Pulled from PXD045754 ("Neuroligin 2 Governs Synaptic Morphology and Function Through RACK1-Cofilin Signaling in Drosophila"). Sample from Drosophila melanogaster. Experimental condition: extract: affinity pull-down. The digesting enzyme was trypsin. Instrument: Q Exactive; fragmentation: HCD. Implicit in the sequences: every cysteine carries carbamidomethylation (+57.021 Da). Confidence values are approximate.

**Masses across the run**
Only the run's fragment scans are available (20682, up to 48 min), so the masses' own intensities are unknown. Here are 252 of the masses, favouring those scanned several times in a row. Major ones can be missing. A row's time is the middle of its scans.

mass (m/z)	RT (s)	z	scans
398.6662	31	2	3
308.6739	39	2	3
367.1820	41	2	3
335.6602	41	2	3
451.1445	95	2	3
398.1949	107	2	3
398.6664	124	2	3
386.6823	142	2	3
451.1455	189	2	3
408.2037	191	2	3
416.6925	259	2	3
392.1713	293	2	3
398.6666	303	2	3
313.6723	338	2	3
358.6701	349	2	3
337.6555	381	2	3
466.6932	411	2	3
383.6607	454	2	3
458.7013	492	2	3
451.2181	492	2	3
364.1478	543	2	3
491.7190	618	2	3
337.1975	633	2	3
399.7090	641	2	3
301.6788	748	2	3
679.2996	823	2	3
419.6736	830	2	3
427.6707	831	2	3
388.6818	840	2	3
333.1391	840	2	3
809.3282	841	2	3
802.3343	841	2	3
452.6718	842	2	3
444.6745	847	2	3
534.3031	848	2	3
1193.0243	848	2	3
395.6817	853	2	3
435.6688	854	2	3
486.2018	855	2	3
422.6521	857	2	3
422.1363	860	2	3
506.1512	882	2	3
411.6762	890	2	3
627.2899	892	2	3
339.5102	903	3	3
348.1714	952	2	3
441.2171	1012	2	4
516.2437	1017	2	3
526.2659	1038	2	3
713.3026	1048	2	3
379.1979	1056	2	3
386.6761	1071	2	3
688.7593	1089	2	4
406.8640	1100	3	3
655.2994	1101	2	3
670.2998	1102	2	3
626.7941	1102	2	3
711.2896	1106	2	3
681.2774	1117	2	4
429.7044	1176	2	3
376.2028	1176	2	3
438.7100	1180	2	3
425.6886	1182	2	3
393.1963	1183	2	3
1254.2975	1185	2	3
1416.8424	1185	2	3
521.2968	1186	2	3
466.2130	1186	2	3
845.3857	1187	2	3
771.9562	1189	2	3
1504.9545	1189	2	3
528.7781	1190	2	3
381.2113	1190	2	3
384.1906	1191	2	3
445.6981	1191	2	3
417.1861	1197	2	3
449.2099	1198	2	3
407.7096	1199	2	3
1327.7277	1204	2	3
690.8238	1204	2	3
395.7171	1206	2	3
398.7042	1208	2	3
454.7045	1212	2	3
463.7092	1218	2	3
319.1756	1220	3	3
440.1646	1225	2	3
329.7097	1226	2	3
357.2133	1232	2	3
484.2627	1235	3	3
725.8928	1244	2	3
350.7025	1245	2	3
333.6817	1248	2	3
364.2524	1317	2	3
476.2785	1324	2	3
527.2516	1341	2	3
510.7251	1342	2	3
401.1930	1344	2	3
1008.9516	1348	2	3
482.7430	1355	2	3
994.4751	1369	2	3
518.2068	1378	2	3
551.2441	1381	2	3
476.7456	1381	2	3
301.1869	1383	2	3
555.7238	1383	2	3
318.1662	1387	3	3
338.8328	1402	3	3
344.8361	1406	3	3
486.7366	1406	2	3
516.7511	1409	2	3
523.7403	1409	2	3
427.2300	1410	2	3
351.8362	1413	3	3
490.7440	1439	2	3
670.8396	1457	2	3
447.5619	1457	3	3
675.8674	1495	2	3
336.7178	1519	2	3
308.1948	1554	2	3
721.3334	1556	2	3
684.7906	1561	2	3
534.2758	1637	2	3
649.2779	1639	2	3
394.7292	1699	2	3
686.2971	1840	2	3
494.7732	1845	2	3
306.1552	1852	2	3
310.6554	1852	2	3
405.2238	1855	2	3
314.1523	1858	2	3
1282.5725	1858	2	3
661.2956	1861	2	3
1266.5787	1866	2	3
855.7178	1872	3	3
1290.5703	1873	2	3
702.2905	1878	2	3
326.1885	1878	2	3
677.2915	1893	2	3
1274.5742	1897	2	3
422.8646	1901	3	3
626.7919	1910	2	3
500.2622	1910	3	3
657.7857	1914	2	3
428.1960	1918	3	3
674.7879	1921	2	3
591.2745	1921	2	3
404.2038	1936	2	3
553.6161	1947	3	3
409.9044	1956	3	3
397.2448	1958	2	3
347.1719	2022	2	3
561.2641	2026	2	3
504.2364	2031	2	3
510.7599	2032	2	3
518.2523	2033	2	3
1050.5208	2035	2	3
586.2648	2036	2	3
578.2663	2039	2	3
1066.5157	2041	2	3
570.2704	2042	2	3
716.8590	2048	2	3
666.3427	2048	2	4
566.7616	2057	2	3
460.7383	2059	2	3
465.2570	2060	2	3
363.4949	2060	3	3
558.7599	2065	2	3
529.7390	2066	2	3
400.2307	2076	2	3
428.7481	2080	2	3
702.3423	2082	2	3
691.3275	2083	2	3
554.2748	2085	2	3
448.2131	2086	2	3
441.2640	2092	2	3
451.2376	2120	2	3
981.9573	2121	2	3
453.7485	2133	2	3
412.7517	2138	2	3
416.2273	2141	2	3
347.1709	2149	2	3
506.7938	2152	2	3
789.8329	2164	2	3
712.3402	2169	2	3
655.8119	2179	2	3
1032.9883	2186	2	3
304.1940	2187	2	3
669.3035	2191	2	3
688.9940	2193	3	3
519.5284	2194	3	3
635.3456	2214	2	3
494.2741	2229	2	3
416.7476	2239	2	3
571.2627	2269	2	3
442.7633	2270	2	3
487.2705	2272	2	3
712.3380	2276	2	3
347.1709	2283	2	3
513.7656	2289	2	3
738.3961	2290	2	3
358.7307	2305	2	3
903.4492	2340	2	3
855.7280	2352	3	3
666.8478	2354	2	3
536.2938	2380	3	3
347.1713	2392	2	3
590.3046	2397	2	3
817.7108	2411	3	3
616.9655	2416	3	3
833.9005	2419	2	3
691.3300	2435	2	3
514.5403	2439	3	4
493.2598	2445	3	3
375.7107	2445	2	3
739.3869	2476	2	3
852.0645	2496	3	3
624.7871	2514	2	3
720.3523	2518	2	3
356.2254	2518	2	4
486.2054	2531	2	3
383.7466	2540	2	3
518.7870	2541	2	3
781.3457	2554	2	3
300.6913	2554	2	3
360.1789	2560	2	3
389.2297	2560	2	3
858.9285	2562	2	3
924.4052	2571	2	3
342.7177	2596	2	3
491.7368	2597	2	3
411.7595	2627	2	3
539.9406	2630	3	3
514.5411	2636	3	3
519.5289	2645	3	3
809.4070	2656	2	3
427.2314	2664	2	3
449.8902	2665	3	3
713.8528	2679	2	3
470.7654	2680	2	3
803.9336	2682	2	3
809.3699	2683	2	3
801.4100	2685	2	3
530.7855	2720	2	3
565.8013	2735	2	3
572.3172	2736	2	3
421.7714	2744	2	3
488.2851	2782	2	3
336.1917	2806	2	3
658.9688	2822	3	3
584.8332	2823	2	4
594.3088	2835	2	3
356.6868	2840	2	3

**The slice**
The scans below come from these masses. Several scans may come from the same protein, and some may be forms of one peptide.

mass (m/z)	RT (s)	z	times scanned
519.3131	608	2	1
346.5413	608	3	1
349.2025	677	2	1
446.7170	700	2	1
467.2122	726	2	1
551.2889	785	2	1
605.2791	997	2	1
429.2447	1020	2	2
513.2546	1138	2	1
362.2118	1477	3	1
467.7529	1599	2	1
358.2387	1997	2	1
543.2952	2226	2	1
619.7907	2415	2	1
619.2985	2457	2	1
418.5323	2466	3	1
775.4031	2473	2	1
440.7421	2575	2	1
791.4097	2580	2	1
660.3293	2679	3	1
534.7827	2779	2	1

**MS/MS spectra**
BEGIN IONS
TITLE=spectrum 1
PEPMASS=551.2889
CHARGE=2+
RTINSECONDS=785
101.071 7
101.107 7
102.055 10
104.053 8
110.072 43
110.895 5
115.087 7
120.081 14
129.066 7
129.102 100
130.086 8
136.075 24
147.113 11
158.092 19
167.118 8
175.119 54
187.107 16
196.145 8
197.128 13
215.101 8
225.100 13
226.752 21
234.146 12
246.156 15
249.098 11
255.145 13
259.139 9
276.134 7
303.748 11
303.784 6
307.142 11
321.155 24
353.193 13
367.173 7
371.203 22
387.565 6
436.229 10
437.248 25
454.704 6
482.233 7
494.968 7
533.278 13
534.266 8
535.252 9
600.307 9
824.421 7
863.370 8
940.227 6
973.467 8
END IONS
Suggested sequence: KMEITQHSK (confidence 90%)
Fragment annotation: Imm-Q = 101.071, a1 = 101.107, Imm-E = 102.055, Imm-M = 104.053, Imm-H = 110.072, y1-H2O = 129.102, y1-NH3 = 130.086, y1 = 147.113, y2 = 234.146, y3-H2O = 353.193, TQH internal = 367.173, y3 = 371.203, y4-NH3 = 482.233, y5 = 600.307, y7-H2O = 824.421, y8 = 973.467

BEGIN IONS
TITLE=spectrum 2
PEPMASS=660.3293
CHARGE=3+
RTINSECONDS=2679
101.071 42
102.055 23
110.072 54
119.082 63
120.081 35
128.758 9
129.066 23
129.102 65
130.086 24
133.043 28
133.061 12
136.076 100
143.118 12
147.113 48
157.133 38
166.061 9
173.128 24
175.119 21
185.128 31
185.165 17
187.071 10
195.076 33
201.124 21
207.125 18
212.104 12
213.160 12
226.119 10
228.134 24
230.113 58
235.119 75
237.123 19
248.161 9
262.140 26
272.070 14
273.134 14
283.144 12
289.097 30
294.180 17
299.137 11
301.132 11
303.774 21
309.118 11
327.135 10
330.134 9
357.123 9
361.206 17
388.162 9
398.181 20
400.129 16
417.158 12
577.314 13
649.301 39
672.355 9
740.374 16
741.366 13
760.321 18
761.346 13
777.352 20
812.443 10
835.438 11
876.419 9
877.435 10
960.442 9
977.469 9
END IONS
Suggested sequence: TQLPHYYVTVQCQVDK (confidence 99%)
Fragment annotation: Imm-Q = 101.071, Imm-H = 110.072, y1-H2O = 129.102, y1-NH3 = 130.086, Imm-C(cam) = 133.043, Imm-Y = 136.076, y1 = 147.113, b2-H2O = 212.104, b2 = 230.113, y2 = 262.140, y3 = 361.206, VQC internal = 388.162, PHY internal = 398.181, b5 = 577.314, y5 = 649.301, b6 = 740.374, y6-NH3 = 760.321, y6 = 777.352, y7 = 876.419, y8-NH3 = 960.442, y8 = 977.469

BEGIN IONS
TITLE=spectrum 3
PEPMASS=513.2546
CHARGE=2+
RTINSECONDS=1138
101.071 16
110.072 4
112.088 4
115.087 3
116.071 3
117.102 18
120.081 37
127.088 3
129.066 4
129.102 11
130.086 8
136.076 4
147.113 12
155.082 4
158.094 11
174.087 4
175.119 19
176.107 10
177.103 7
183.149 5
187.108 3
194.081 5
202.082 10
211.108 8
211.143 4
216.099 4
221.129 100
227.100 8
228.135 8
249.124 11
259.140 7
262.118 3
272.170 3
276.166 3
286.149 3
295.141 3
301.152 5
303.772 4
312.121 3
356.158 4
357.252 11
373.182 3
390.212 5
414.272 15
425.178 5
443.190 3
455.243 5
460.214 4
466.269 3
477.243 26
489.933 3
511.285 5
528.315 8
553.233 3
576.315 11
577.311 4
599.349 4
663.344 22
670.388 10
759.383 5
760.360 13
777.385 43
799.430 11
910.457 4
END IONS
Suggested sequence: TFNSVSNTR (confidence 99%)
Fragment annotation: Imm-R-NH3 = 112.088, Imm-F = 120.081, y1-NH3 = 158.094, NS-CO internal = 174.087, y1 = 175.119, SV internal = 187.108, NS internal = 202.082, NT internal = 216.099, a2 = 221.129, b2 = 249.124, y2-NH3 = 259.140, FN internal = 262.118, y2 = 276.166, NSV internal = 301.152, y3-NH3 = 373.182, y3 = 390.212, y4-NH3 = 460.214, y4 = 477.243, y5 = 576.315, y6 = 663.344, y7-H2O = 759.383, y7-NH3 = 760.360, y7 = 777.385
Looks chimeric with: VQEAANGPLK (2+, m/z 513.78): y1 = 147.113, b2 = 228.135, y3 = 357.252, y4 = 414.272, y5 = 528.315, y6 = 599.349, y7 = 670.388, y8 = 799.430

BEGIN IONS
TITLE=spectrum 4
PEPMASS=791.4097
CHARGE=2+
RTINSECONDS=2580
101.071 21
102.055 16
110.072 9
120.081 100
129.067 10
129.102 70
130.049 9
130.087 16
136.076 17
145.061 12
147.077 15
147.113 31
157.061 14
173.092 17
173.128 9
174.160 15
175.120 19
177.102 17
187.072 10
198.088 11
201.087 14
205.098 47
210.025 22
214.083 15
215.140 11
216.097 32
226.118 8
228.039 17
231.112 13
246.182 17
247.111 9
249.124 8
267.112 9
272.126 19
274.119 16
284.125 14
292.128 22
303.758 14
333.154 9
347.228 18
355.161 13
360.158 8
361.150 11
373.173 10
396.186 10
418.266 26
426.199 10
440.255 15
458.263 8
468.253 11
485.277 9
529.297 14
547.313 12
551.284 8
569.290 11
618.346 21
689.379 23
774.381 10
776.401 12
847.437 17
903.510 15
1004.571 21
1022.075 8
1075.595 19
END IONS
Suggested sequence: FGSSQATLTAAEATVK (confidence 99%)
Fragment annotation: Imm-Q = 101.071, Imm-E = 102.055, Imm-F = 120.081, y1-H2O = 129.102, y1-NH3 = 130.087, GS internal = 145.061, y1 = 147.113, AT internal = 173.092, a2 = 177.102, SQ-H2O internal = 198.088, AE internal = 201.087, b2 = 205.098, TL internal = 215.140, SQ internal = 216.097, y2 = 246.182, AAE internal = 272.126, b3-H2O = 274.119, b3 = 292.128, y3 = 347.228, b4-H2O = 361.150, TAAE internal = 373.173, y4 = 418.266, y5-H2O = 529.297, y5 = 547.313, y6 = 618.346, y7 = 689.379, b8-H2O = 774.381, y9 = 903.510, y10 = 1004.571, y11 = 1075.595

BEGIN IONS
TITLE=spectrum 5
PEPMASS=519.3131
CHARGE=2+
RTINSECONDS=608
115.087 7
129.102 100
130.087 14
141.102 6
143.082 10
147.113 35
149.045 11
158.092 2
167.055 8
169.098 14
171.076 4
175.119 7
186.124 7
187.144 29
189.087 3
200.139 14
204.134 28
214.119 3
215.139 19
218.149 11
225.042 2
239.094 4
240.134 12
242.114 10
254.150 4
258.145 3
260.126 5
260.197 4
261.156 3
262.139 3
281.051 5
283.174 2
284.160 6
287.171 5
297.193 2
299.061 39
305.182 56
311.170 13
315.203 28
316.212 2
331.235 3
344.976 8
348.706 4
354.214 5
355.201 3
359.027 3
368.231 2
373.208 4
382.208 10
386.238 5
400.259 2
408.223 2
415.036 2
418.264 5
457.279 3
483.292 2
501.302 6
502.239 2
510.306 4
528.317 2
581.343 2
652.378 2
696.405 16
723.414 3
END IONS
Suggested sequence: AAAKPAAAAPAK (confidence 90%)
Fragment annotation: a2 = 115.087, y1-H2O = 129.102, y1-NH3 = 130.087, b2 = 143.082, y1 = 147.113, a3 = 186.124, y2-H2O = 200.139, b3 = 214.119, y2 = 218.149, PAA internal = 240.134, y3-H2O = 297.193, PAAA internal = 311.170, y3 = 315.203, y8++ = 348.706, y4-H2O = 368.231, PAAAA internal = 382.208, y4 = 386.238, y5 = 457.279, b6 = 510.306, y6 = 528.317, b7 = 581.343, b8 = 652.378, y8 = 696.405, b9 = 723.414

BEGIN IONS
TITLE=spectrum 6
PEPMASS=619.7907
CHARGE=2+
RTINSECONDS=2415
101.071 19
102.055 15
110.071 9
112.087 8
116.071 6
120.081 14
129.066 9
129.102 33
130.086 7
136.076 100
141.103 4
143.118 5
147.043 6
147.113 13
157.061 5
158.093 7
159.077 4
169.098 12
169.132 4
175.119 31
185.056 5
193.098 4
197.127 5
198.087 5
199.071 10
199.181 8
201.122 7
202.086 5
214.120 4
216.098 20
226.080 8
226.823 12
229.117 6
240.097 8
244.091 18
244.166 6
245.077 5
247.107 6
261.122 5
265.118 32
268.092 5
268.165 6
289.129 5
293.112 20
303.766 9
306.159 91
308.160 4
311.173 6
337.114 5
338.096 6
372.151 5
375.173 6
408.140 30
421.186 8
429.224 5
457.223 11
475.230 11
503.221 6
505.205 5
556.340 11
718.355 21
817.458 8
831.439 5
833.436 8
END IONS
Suggested sequence: YEDIPVTN(deam)MR (confidence 99%)
Fragment annotation: Imm-E = 102.055, Imm-R-NH3 = 112.087, Imm-Y = 136.076, y1-NH3 = 158.093, PV-CO internal = 169.132, y1 = 175.119, PV internal = 197.127, VT internal = 201.122, DI internal = 229.117, ED internal = 245.077, a2 = 265.118, y2-NH3 = 289.129, b2 = 293.112, y2 = 306.159, b3 = 408.140, y3 = 421.186, y4-NH3 = 505.205, y6 = 718.355, y7 = 831.439

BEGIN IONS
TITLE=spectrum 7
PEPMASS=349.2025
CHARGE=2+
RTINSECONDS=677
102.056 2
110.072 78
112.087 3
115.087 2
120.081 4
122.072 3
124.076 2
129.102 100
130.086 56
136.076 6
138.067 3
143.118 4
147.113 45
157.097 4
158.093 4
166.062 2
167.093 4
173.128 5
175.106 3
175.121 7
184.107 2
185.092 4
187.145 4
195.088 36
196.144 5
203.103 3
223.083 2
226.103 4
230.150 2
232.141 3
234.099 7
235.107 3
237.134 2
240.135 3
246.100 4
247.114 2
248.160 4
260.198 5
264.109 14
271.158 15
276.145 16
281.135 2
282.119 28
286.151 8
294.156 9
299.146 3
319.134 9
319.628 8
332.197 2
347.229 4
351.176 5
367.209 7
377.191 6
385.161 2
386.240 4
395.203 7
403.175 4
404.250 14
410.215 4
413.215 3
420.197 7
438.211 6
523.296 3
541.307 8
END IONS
Suggested sequence: GVHGSIK (confidence 95%)
Fragment annotation: Imm-H = 110.072, a2 = 129.102, y1-NH3 = 130.086, y1 = 147.113, b2 = 157.097, HG-CO internal = 167.093, HG internal = 195.088, VH internal = 237.134, y2 = 260.198, HGS-H2O internal = 264.109, y5++ = 271.158, HGS internal = 282.119, b3 = 294.156, y3 = 347.229, b4 = 351.176, y4-H2O = 386.240, HGSI internal = 395.203, y4 = 404.250, a5 = 410.215, b5-H2O = 420.197, b5 = 438.211, y5-H2O = 523.296, y5 = 541.307

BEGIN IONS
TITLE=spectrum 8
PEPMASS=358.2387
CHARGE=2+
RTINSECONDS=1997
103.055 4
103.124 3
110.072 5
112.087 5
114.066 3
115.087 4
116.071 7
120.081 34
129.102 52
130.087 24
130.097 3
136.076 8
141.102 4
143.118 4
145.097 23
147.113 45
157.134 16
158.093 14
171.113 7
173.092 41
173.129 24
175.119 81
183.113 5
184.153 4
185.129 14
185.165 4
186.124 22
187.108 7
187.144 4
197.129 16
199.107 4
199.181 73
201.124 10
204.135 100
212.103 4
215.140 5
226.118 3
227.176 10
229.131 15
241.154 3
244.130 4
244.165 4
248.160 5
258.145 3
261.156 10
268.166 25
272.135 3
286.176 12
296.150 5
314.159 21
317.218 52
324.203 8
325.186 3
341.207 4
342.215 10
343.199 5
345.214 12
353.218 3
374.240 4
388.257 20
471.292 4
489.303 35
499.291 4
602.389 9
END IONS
Suggested sequence: IITALGK (confidence 98%)
Fragment annotation: y1-H2O = 129.102, y1-NH3 = 130.087, y1 = 147.113, y2-H2O = 186.124, y2-NH3 = 187.108, a2 = 199.181, y2 = 204.135, b2 = 227.176, ITA-H2O internal = 268.166, ITA internal = 286.176, y3 = 317.218, TALG internal = 343.199, y4 = 388.257, y5-H2O = 471.292, y5 = 489.303, y6 = 602.389

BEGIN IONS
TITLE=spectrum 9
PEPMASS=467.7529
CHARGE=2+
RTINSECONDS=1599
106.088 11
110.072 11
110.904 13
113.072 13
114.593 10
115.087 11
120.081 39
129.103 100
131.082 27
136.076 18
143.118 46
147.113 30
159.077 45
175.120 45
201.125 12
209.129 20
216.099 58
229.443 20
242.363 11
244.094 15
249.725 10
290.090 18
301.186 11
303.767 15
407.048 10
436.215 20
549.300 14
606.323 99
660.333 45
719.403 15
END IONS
Suggested sequence: TGGIGLSSSR (confidence 99%)
Fragment annotation: a2 = 131.082, b2 = 159.077, y1 = 175.120, b3 = 216.099, y4 = 436.215, y5 = 549.300, y6 = 606.323, y7 = 719.403

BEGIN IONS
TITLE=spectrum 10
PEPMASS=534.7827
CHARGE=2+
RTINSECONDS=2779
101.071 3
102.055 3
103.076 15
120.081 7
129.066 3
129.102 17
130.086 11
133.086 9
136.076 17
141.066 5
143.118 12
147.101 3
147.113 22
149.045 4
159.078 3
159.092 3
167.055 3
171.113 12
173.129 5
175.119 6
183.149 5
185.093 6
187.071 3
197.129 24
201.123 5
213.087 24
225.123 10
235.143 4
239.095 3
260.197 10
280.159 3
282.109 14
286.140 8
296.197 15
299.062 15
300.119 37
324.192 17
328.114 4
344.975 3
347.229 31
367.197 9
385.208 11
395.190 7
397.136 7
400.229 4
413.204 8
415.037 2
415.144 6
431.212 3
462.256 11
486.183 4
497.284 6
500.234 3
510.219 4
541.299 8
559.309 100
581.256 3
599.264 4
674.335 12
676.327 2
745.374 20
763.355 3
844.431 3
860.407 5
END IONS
Suggested sequence: (pyro)-QLVADPDSLK (confidence 99%)
Fragment annotation: Imm-Q = 101.071, y1-H2O = 129.102, y1-NH3 = 130.086, VA-CO internal = 143.118, y1 = 147.113, AD-CO internal = 159.078, VA internal = 171.113, SL-CO internal = 173.129, DP-CO internal = 185.093, AD internal = 187.071, a2 = 197.129, SL internal = 201.123, DP internal = 213.087, b2 = 225.123, y2 = 260.197, y5++ = 280.159, PDS-H2O internal = 282.109, VAD internal = 286.140, a3 = 296.197, PDS internal = 300.119, b3 = 324.192, DPD internal = 328.114, y3 = 347.229, PDSL internal = 413.204, DPDS internal = 415.144, y4 = 462.256, y5-H2O = 541.299, y5 = 559.309, y6 = 674.335, y7 = 745.374

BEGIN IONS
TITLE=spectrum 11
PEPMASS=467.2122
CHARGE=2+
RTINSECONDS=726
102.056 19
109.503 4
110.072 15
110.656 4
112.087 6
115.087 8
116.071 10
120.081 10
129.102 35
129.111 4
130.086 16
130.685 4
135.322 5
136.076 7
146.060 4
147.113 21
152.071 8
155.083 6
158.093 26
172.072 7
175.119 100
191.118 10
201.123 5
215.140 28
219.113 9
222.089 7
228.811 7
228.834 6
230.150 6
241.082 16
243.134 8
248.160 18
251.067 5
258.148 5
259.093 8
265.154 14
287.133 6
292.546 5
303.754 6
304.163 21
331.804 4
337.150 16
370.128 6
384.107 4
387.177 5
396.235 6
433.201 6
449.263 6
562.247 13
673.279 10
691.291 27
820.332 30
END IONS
Suggested sequence: IEEEEER (confidence 98%)
Fragment annotation: Imm-E = 102.056, Imm-R-NH3 = 112.087, y1-NH3 = 158.093, y1 = 175.119, a2 = 215.140, EE-H2O internal = 241.082, b2 = 243.134, EE internal = 259.093, y2-NH3 = 287.133, y2 = 304.163, y3 = 433.201, y4 = 562.247, y5-H2O = 673.279, y5 = 691.291, y6 = 820.332

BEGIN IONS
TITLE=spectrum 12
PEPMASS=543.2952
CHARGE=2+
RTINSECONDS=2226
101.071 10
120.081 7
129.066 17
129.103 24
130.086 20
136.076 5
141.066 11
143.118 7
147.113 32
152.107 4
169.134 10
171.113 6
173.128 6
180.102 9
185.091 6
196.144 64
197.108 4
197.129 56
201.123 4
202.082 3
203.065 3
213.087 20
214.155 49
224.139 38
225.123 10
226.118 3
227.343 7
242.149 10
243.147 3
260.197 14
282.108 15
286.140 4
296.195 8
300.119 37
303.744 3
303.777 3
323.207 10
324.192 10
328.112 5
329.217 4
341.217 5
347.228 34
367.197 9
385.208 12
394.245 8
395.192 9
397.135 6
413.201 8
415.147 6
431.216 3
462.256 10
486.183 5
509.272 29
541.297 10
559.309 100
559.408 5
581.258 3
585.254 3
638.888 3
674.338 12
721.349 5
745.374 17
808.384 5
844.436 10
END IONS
Against scan 10, the neutral mass is about 17.03 Da heavier. The peaks in common include that scan's y1, y2, y3, y4, y5, y6 and y7. Shifted by that mass: scan 10's b2 to 242.149, b3 to 341.217.
Suggested sequence: QLVADPDSLK (confidence 99%)
Fragment annotation: a1 = 101.071, y1-H2O = 129.103, y1-NH3 = 130.086, VA-CO internal = 143.118, y1 = 147.113, VA internal = 171.113, SL-CO internal = 173.128, DP-CO internal = 185.091, SL internal = 201.123, DS internal = 203.065, DP internal = 213.087, a2 = 214.155, b2-H2O = 224.139, b2-NH3 = 225.123, b2 = 242.149, y2 = 260.197, PDS-H2O internal = 282.108, VAD internal = 286.140, PDS internal = 300.119, b3-H2O = 323.207, b3-NH3 = 324.192, DPD internal = 328.112, y3-H2O = 329.217, b3 = 341.217, y3 = 347.228, b4-H2O = 394.245, PDSL internal = 413.201, DPDS internal = 415.147, y4 = 462.256, b5-H2O = 509.272, y5-H2O = 541.297, y5 = 559.309, y6 = 674.338, b7-H2O = 721.349, y7 = 745.374, b8-H2O = 808.384, y8 = 844.436

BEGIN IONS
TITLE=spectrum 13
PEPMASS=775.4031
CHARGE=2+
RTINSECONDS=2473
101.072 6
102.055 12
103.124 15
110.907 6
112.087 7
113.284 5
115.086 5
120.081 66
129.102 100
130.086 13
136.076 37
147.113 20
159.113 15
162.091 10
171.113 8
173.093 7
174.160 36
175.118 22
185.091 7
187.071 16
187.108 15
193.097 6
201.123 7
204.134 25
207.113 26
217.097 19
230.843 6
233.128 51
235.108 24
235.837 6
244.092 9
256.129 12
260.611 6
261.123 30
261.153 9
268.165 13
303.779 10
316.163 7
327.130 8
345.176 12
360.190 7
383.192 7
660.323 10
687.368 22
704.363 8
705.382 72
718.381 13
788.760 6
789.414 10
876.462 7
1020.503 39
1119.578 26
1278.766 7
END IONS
Suggested sequence: GLPYVGSSAGTNVATR (confidence 99%)
Fragment annotation: Imm-R-NH3 = 112.087, Imm-Y = 136.076, b2 = 171.113, y1 = 175.118, b3 = 268.165, y7 = 718.381, y8 = 789.414, y9 = 876.462, y11 = 1020.503, y12 = 1119.578

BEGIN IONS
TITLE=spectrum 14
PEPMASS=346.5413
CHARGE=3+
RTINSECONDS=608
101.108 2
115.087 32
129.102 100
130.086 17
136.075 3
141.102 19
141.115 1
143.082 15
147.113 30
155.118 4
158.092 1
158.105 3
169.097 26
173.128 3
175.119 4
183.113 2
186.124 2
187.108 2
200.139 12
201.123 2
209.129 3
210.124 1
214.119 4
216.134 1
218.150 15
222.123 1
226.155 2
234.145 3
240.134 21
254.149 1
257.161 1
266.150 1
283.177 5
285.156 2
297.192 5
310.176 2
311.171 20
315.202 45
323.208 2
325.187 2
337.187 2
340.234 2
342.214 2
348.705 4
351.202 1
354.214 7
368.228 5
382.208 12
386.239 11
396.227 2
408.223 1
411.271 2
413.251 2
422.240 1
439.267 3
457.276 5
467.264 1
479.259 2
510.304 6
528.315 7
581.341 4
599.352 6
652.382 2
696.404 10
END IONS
Same neutral mass as scan 5, at another charge and at about the same time. Recurring here: that scan's y1, y2, y3, y4, y5, y6, y8 and y8++.
Suggested sequence: AAAKPAAAAPAK (confidence 99%)
Fragment annotation: Imm-K = 101.108, a2 = 115.087, y1-H2O = 129.102, y1-NH3 = 130.086, PA-CO internal = 141.102, b2 = 143.082, y1 = 147.113, y3++ = 158.105, PA internal = 169.097, a3 = 186.124, y2-H2O = 200.139, y2-NH3 = 201.123, b3 = 214.119, y2 = 218.150, KP internal = 226.155, PAA internal = 240.134, AAAA internal = 285.156, y3-H2O = 297.192, PAAA internal = 311.171, y3 = 315.202, b4-NH3 = 325.187, b4 = 342.214, y8++ = 348.705, y4-H2O = 368.228, PAAAA internal = 382.208, y4 = 386.239, a5 = 411.271, b5-NH3 = 422.240, b5 = 439.267, y5 = 457.276, PAAAAP internal = 479.259, b6 = 510.304, y6 = 528.315, b7 = 581.341, y7 = 599.352, b8 = 652.382, y8 = 696.404

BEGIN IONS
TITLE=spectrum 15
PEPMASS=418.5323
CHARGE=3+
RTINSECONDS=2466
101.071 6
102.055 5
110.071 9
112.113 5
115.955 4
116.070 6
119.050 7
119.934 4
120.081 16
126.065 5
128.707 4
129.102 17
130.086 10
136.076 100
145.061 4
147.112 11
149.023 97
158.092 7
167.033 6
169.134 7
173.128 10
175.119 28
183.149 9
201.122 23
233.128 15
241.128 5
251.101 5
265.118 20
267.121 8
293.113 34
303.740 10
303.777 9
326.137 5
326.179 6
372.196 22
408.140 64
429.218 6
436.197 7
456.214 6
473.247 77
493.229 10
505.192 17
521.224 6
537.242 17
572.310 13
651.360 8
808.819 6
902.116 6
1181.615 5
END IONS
Compared with scan 6, the neutral mass is about 15.01 Da heavier. The peaks in common include scan 6's b2, b3 and y1. Moved by the same mass: scan 6's y3 to 436.197.
Suggested sequence: YEDIPVTNM(ox)R (confidence 99%)
Fragment annotation: Imm-E = 102.055, Imm-Y = 136.076, y1-NH3 = 158.092, y1 = 175.119, a2 = 265.118, b2 = 293.113, y3-CH4SO = 372.196, b3 = 408.140, y3 = 436.197, y4-CH4SO = 473.247, a4 = 493.229, b4 = 521.224, y4 = 537.242, y5-CH4SO = 572.310

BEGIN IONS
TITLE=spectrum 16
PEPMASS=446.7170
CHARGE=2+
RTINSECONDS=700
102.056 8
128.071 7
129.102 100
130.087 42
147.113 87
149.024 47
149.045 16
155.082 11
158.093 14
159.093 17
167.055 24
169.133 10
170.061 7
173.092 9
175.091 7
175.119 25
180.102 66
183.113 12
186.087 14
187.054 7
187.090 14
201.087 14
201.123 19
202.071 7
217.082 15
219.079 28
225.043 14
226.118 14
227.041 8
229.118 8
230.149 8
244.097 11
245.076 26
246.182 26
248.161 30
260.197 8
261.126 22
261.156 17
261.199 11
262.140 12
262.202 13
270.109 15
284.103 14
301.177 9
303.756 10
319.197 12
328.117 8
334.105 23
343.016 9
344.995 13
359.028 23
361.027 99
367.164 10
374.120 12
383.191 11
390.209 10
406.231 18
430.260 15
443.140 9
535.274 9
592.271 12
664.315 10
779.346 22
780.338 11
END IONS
Suggested sequence: IDEESATK (confidence 99%)
Fragment annotation: Imm-E = 102.056, y1-H2O = 129.102, y1-NH3 = 130.087, y1 = 147.113, a2 = 201.123, b2 = 229.118, y2-H2O = 230.149, y2 = 248.161, y3 = 319.197, DEE internal = 374.120, y4 = 406.231, y5 = 535.274, y6 = 664.315, y7 = 779.346

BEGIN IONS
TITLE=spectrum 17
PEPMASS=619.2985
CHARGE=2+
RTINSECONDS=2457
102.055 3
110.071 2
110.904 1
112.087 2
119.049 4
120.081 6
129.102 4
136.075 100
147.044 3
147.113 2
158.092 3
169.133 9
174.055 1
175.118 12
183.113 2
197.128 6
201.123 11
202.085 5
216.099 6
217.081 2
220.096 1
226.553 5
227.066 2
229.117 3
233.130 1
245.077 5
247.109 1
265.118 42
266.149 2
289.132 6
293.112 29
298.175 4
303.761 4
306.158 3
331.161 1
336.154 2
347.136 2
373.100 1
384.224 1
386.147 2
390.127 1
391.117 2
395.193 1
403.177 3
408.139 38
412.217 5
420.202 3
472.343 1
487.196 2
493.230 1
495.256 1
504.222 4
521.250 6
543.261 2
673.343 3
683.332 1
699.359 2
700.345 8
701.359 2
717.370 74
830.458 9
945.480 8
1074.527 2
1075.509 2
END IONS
Against scan 6, the neutral mass is about 0.98 Da lighter. Shared peaks include that scan's b2, b3, y1 and y2. Moved by the same mass: that scan's y3 to 420.202, y6 to 717.370, y7 to 830.458.
Suggested sequence: YEDIPVTNMR (confidence 99%)
Fragment annotation: Imm-E = 102.055, Imm-R-NH3 = 112.087, Imm-Y = 136.075, y1-NH3 = 158.092, PV-CO internal = 169.133, y1 = 175.118, VT-H2O internal = 183.113, PV internal = 197.128, VT internal = 201.123, TN internal = 216.099, ED-CO internal = 217.081, ED-H2O internal = 227.066, DI internal = 229.117, ED internal = 245.077, a2 = 265.118, y2-NH3 = 289.132, b2 = 293.112, PVT internal = 298.175, y2 = 306.158, TNM internal = 347.136, b3-H2O = 390.127, y3-NH3 = 403.177, b3 = 408.139, PVTN internal = 412.217, y3 = 420.202, y4-NH3 = 504.222, y4 = 521.250, PVTNM internal = 543.261, y6-H2O = 699.359, y6-NH3 = 700.345, y6 = 717.370, y7 = 830.458, y8 = 945.480, y9 = 1074.527

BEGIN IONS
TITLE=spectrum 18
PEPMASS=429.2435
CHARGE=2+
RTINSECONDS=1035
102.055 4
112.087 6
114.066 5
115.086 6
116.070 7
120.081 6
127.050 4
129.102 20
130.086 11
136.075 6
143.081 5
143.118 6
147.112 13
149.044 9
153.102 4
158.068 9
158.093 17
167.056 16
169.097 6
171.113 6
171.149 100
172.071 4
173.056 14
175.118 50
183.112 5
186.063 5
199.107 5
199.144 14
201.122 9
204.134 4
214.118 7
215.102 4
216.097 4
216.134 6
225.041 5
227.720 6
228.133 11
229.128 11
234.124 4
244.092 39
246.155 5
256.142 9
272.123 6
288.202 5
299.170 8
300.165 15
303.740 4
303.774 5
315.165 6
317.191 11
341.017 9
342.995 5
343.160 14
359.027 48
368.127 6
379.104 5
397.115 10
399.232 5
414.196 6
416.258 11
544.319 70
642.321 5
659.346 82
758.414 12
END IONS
Suggested sequence: VVDGAVAAR (confidence 99%)
Fragment annotation: Imm-R-NH3 = 112.087, AA-CO internal = 115.086, AA internal = 143.081, AV-CO internal = 143.118, y1-NH3 = 158.093, AV internal = 171.113, a2 = 171.149, DG internal = 173.056, y1 = 175.118, b2 = 199.144, VD internal = 215.102, GAV internal = 228.133, y2-NH3 = 229.128, DGA internal = 244.092, y2 = 246.155, VDG internal = 272.123, GAVA internal = 299.170, y3-NH3 = 300.165, y3 = 317.191, VDGA internal = 343.160, y4-NH3 = 399.232, y4 = 416.258, y6 = 544.319, y7-NH3 = 642.321, y7 = 659.346, y8 = 758.414

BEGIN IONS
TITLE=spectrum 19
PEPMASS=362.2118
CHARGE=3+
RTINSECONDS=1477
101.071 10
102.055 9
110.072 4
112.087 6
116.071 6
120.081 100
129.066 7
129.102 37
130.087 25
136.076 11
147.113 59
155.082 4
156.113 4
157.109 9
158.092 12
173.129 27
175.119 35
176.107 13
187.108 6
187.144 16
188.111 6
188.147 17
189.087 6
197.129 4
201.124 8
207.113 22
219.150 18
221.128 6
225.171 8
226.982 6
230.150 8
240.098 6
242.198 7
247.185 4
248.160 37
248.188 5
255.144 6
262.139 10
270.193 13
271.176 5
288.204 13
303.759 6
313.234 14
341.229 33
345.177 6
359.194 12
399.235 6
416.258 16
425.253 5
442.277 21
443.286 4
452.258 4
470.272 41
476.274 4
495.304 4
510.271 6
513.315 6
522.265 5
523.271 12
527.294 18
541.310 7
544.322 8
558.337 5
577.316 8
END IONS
Suggested sequence: RLAEAQQLR (confidence 99%)
Fragment annotation: Imm-Q = 101.071, Imm-E = 102.055, Imm-R-NH3 = 112.087, y1-H2O = 157.109, y1-NH3 = 158.092, y1 = 175.119, a2 = 242.198, b2 = 270.193, y2-NH3 = 271.176, y2 = 288.204, a3 = 313.234, b3 = 341.229, y3-NH3 = 399.235, y3 = 416.258, a4 = 442.277, b4-H2O = 452.258, b4 = 470.272, a5 = 513.315, y4-NH3 = 527.294, b5 = 541.310, y4 = 544.322

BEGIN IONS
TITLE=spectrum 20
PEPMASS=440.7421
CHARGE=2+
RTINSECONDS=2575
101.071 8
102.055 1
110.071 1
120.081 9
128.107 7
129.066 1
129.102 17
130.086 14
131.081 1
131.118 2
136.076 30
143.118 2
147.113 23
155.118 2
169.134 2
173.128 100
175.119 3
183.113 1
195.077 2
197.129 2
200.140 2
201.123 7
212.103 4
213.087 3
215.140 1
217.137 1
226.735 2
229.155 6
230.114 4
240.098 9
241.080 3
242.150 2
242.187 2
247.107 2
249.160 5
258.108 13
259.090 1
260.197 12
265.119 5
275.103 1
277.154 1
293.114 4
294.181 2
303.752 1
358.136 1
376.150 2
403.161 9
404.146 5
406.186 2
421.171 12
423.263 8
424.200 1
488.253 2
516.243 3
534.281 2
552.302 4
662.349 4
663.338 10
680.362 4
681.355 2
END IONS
Suggested sequence: SLQEYLK (confidence 99%)
Fragment annotation: Imm-Q = 101.071, Imm-E = 102.055, y1-H2O = 129.102, y1-NH3 = 130.086, Imm-Y = 136.076, y1 = 147.113, a2 = 173.128, b2-H2O = 183.113, b2 = 201.123, QE-CO internal = 230.114, QE-H2O internal = 240.098, LQ internal = 242.150, y2-H2O = 242.187, YL-CO internal = 249.160, QE internal = 258.108, y2 = 260.197, EY-CO internal = 265.119, EY-H2O internal = 275.103, YL internal = 277.154, EY internal = 293.114, QEY-H2O internal = 403.161, QEY internal = 421.171, y3 = 423.263, y4 = 552.302, y5-H2O = 662.349, y5-NH3 = 663.338, y5 = 680.362

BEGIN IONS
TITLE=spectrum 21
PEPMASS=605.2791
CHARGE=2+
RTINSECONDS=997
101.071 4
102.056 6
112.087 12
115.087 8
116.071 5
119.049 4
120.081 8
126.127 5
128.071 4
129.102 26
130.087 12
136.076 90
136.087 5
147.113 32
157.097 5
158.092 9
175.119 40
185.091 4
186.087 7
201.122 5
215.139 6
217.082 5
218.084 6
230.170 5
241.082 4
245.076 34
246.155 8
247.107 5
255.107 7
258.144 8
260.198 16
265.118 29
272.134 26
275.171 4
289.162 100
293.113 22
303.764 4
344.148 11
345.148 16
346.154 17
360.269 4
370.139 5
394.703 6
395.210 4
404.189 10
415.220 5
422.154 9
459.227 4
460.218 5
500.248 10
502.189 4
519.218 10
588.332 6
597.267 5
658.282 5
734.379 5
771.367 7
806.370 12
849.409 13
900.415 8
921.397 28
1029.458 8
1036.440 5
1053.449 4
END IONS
Suggested sequence: YEELRDDNR (confidence 99%)
Fragment annotation: Imm-E = 102.056, Imm-R-NH3 = 112.087, Imm-Y = 136.076, y1-NH3 = 158.092, y1 = 175.119, a2 = 265.118, y2-NH3 = 272.134, y2 = 289.162, b2 = 293.113, y6++ = 394.703, y3 = 404.189, b3 = 422.154, y7++ = 459.227, LRDD internal = 500.248, y4-NH3 = 502.189, y4 = 519.218, y5-NH3 = 658.282, y6-NH3 = 771.367, b6 = 806.370, y7-NH3 = 900.415, b7 = 921.397, y8-NH3 = 1029.458

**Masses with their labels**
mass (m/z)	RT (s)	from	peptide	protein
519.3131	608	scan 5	AAAKPAAAAPAK	Dlat
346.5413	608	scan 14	AAAKPAAAAPAK	Dlat
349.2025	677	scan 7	GVHGSIK	Dlat
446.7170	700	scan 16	IDEESATK	zip
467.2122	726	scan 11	IEEEEER	zip (or a close relative)
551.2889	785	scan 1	KMEITQHSK	RpL37A
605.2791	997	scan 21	YEELRDDNR	RpL10
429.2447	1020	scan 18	VVDGAVAAR	Dlat
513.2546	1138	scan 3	TFNSVSNTR	Aminopeptidase (Q8IN25)
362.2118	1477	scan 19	RLAEAQQLR	Dlat
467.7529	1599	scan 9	TGGIGLSSSR	zip
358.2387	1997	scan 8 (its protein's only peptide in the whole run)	IITALGK	MIP06432p1 (Q9VXC1) (rests on one peptide)
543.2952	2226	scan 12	QLVADPDSLK	Dlat
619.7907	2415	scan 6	YEDIPVTN(deam)MR	Dlat
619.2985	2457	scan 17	YEDIPVTNMR	Dlat
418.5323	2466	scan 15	YEDIPVTNM(ox)R	Dlat
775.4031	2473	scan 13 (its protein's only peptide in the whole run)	GLPYVGSSAGTNVATR	CG2200 (rests on one peptide)
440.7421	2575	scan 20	SLQEYLK	Aminopeptidase (Q8IN25)
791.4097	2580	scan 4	FGSSQATLTAAEATVK	Aminopeptidase (Q8IN25)
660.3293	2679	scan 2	TQLPHYYVTVQCQVDK	Dlat
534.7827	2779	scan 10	(pyro)-QLVADPDSLK	Dlat

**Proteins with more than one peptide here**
- Scans 2, 5, 6, 7, 10, 12, 14, 15, 17, 18 and 19: 7 peptides of dihydrolipoyllysine-residue acetyltransferase (Dlat, Q9VM14). These scans cover residues 233-241, 248-254, 263-274, 283-292, 304-319, 460-469 and 487-495 of its 512 residues.
- Scans 3, 4 and 20: 3 peptides of Aminopeptidase (Dmel\CG31198, Q8IN25). These scans cover residues 212-220, 461-467 and 879-894 of its 940 residues.
- Scans 9, 11 and 16: 3 peptides of Myosin heavy chain, non-muscle (zip, Q99323). These scans cover residues 1015-1021, 1183-1190 and 2015-2024 of its 2057 residues. 1 of the peptides could also come from a close relative.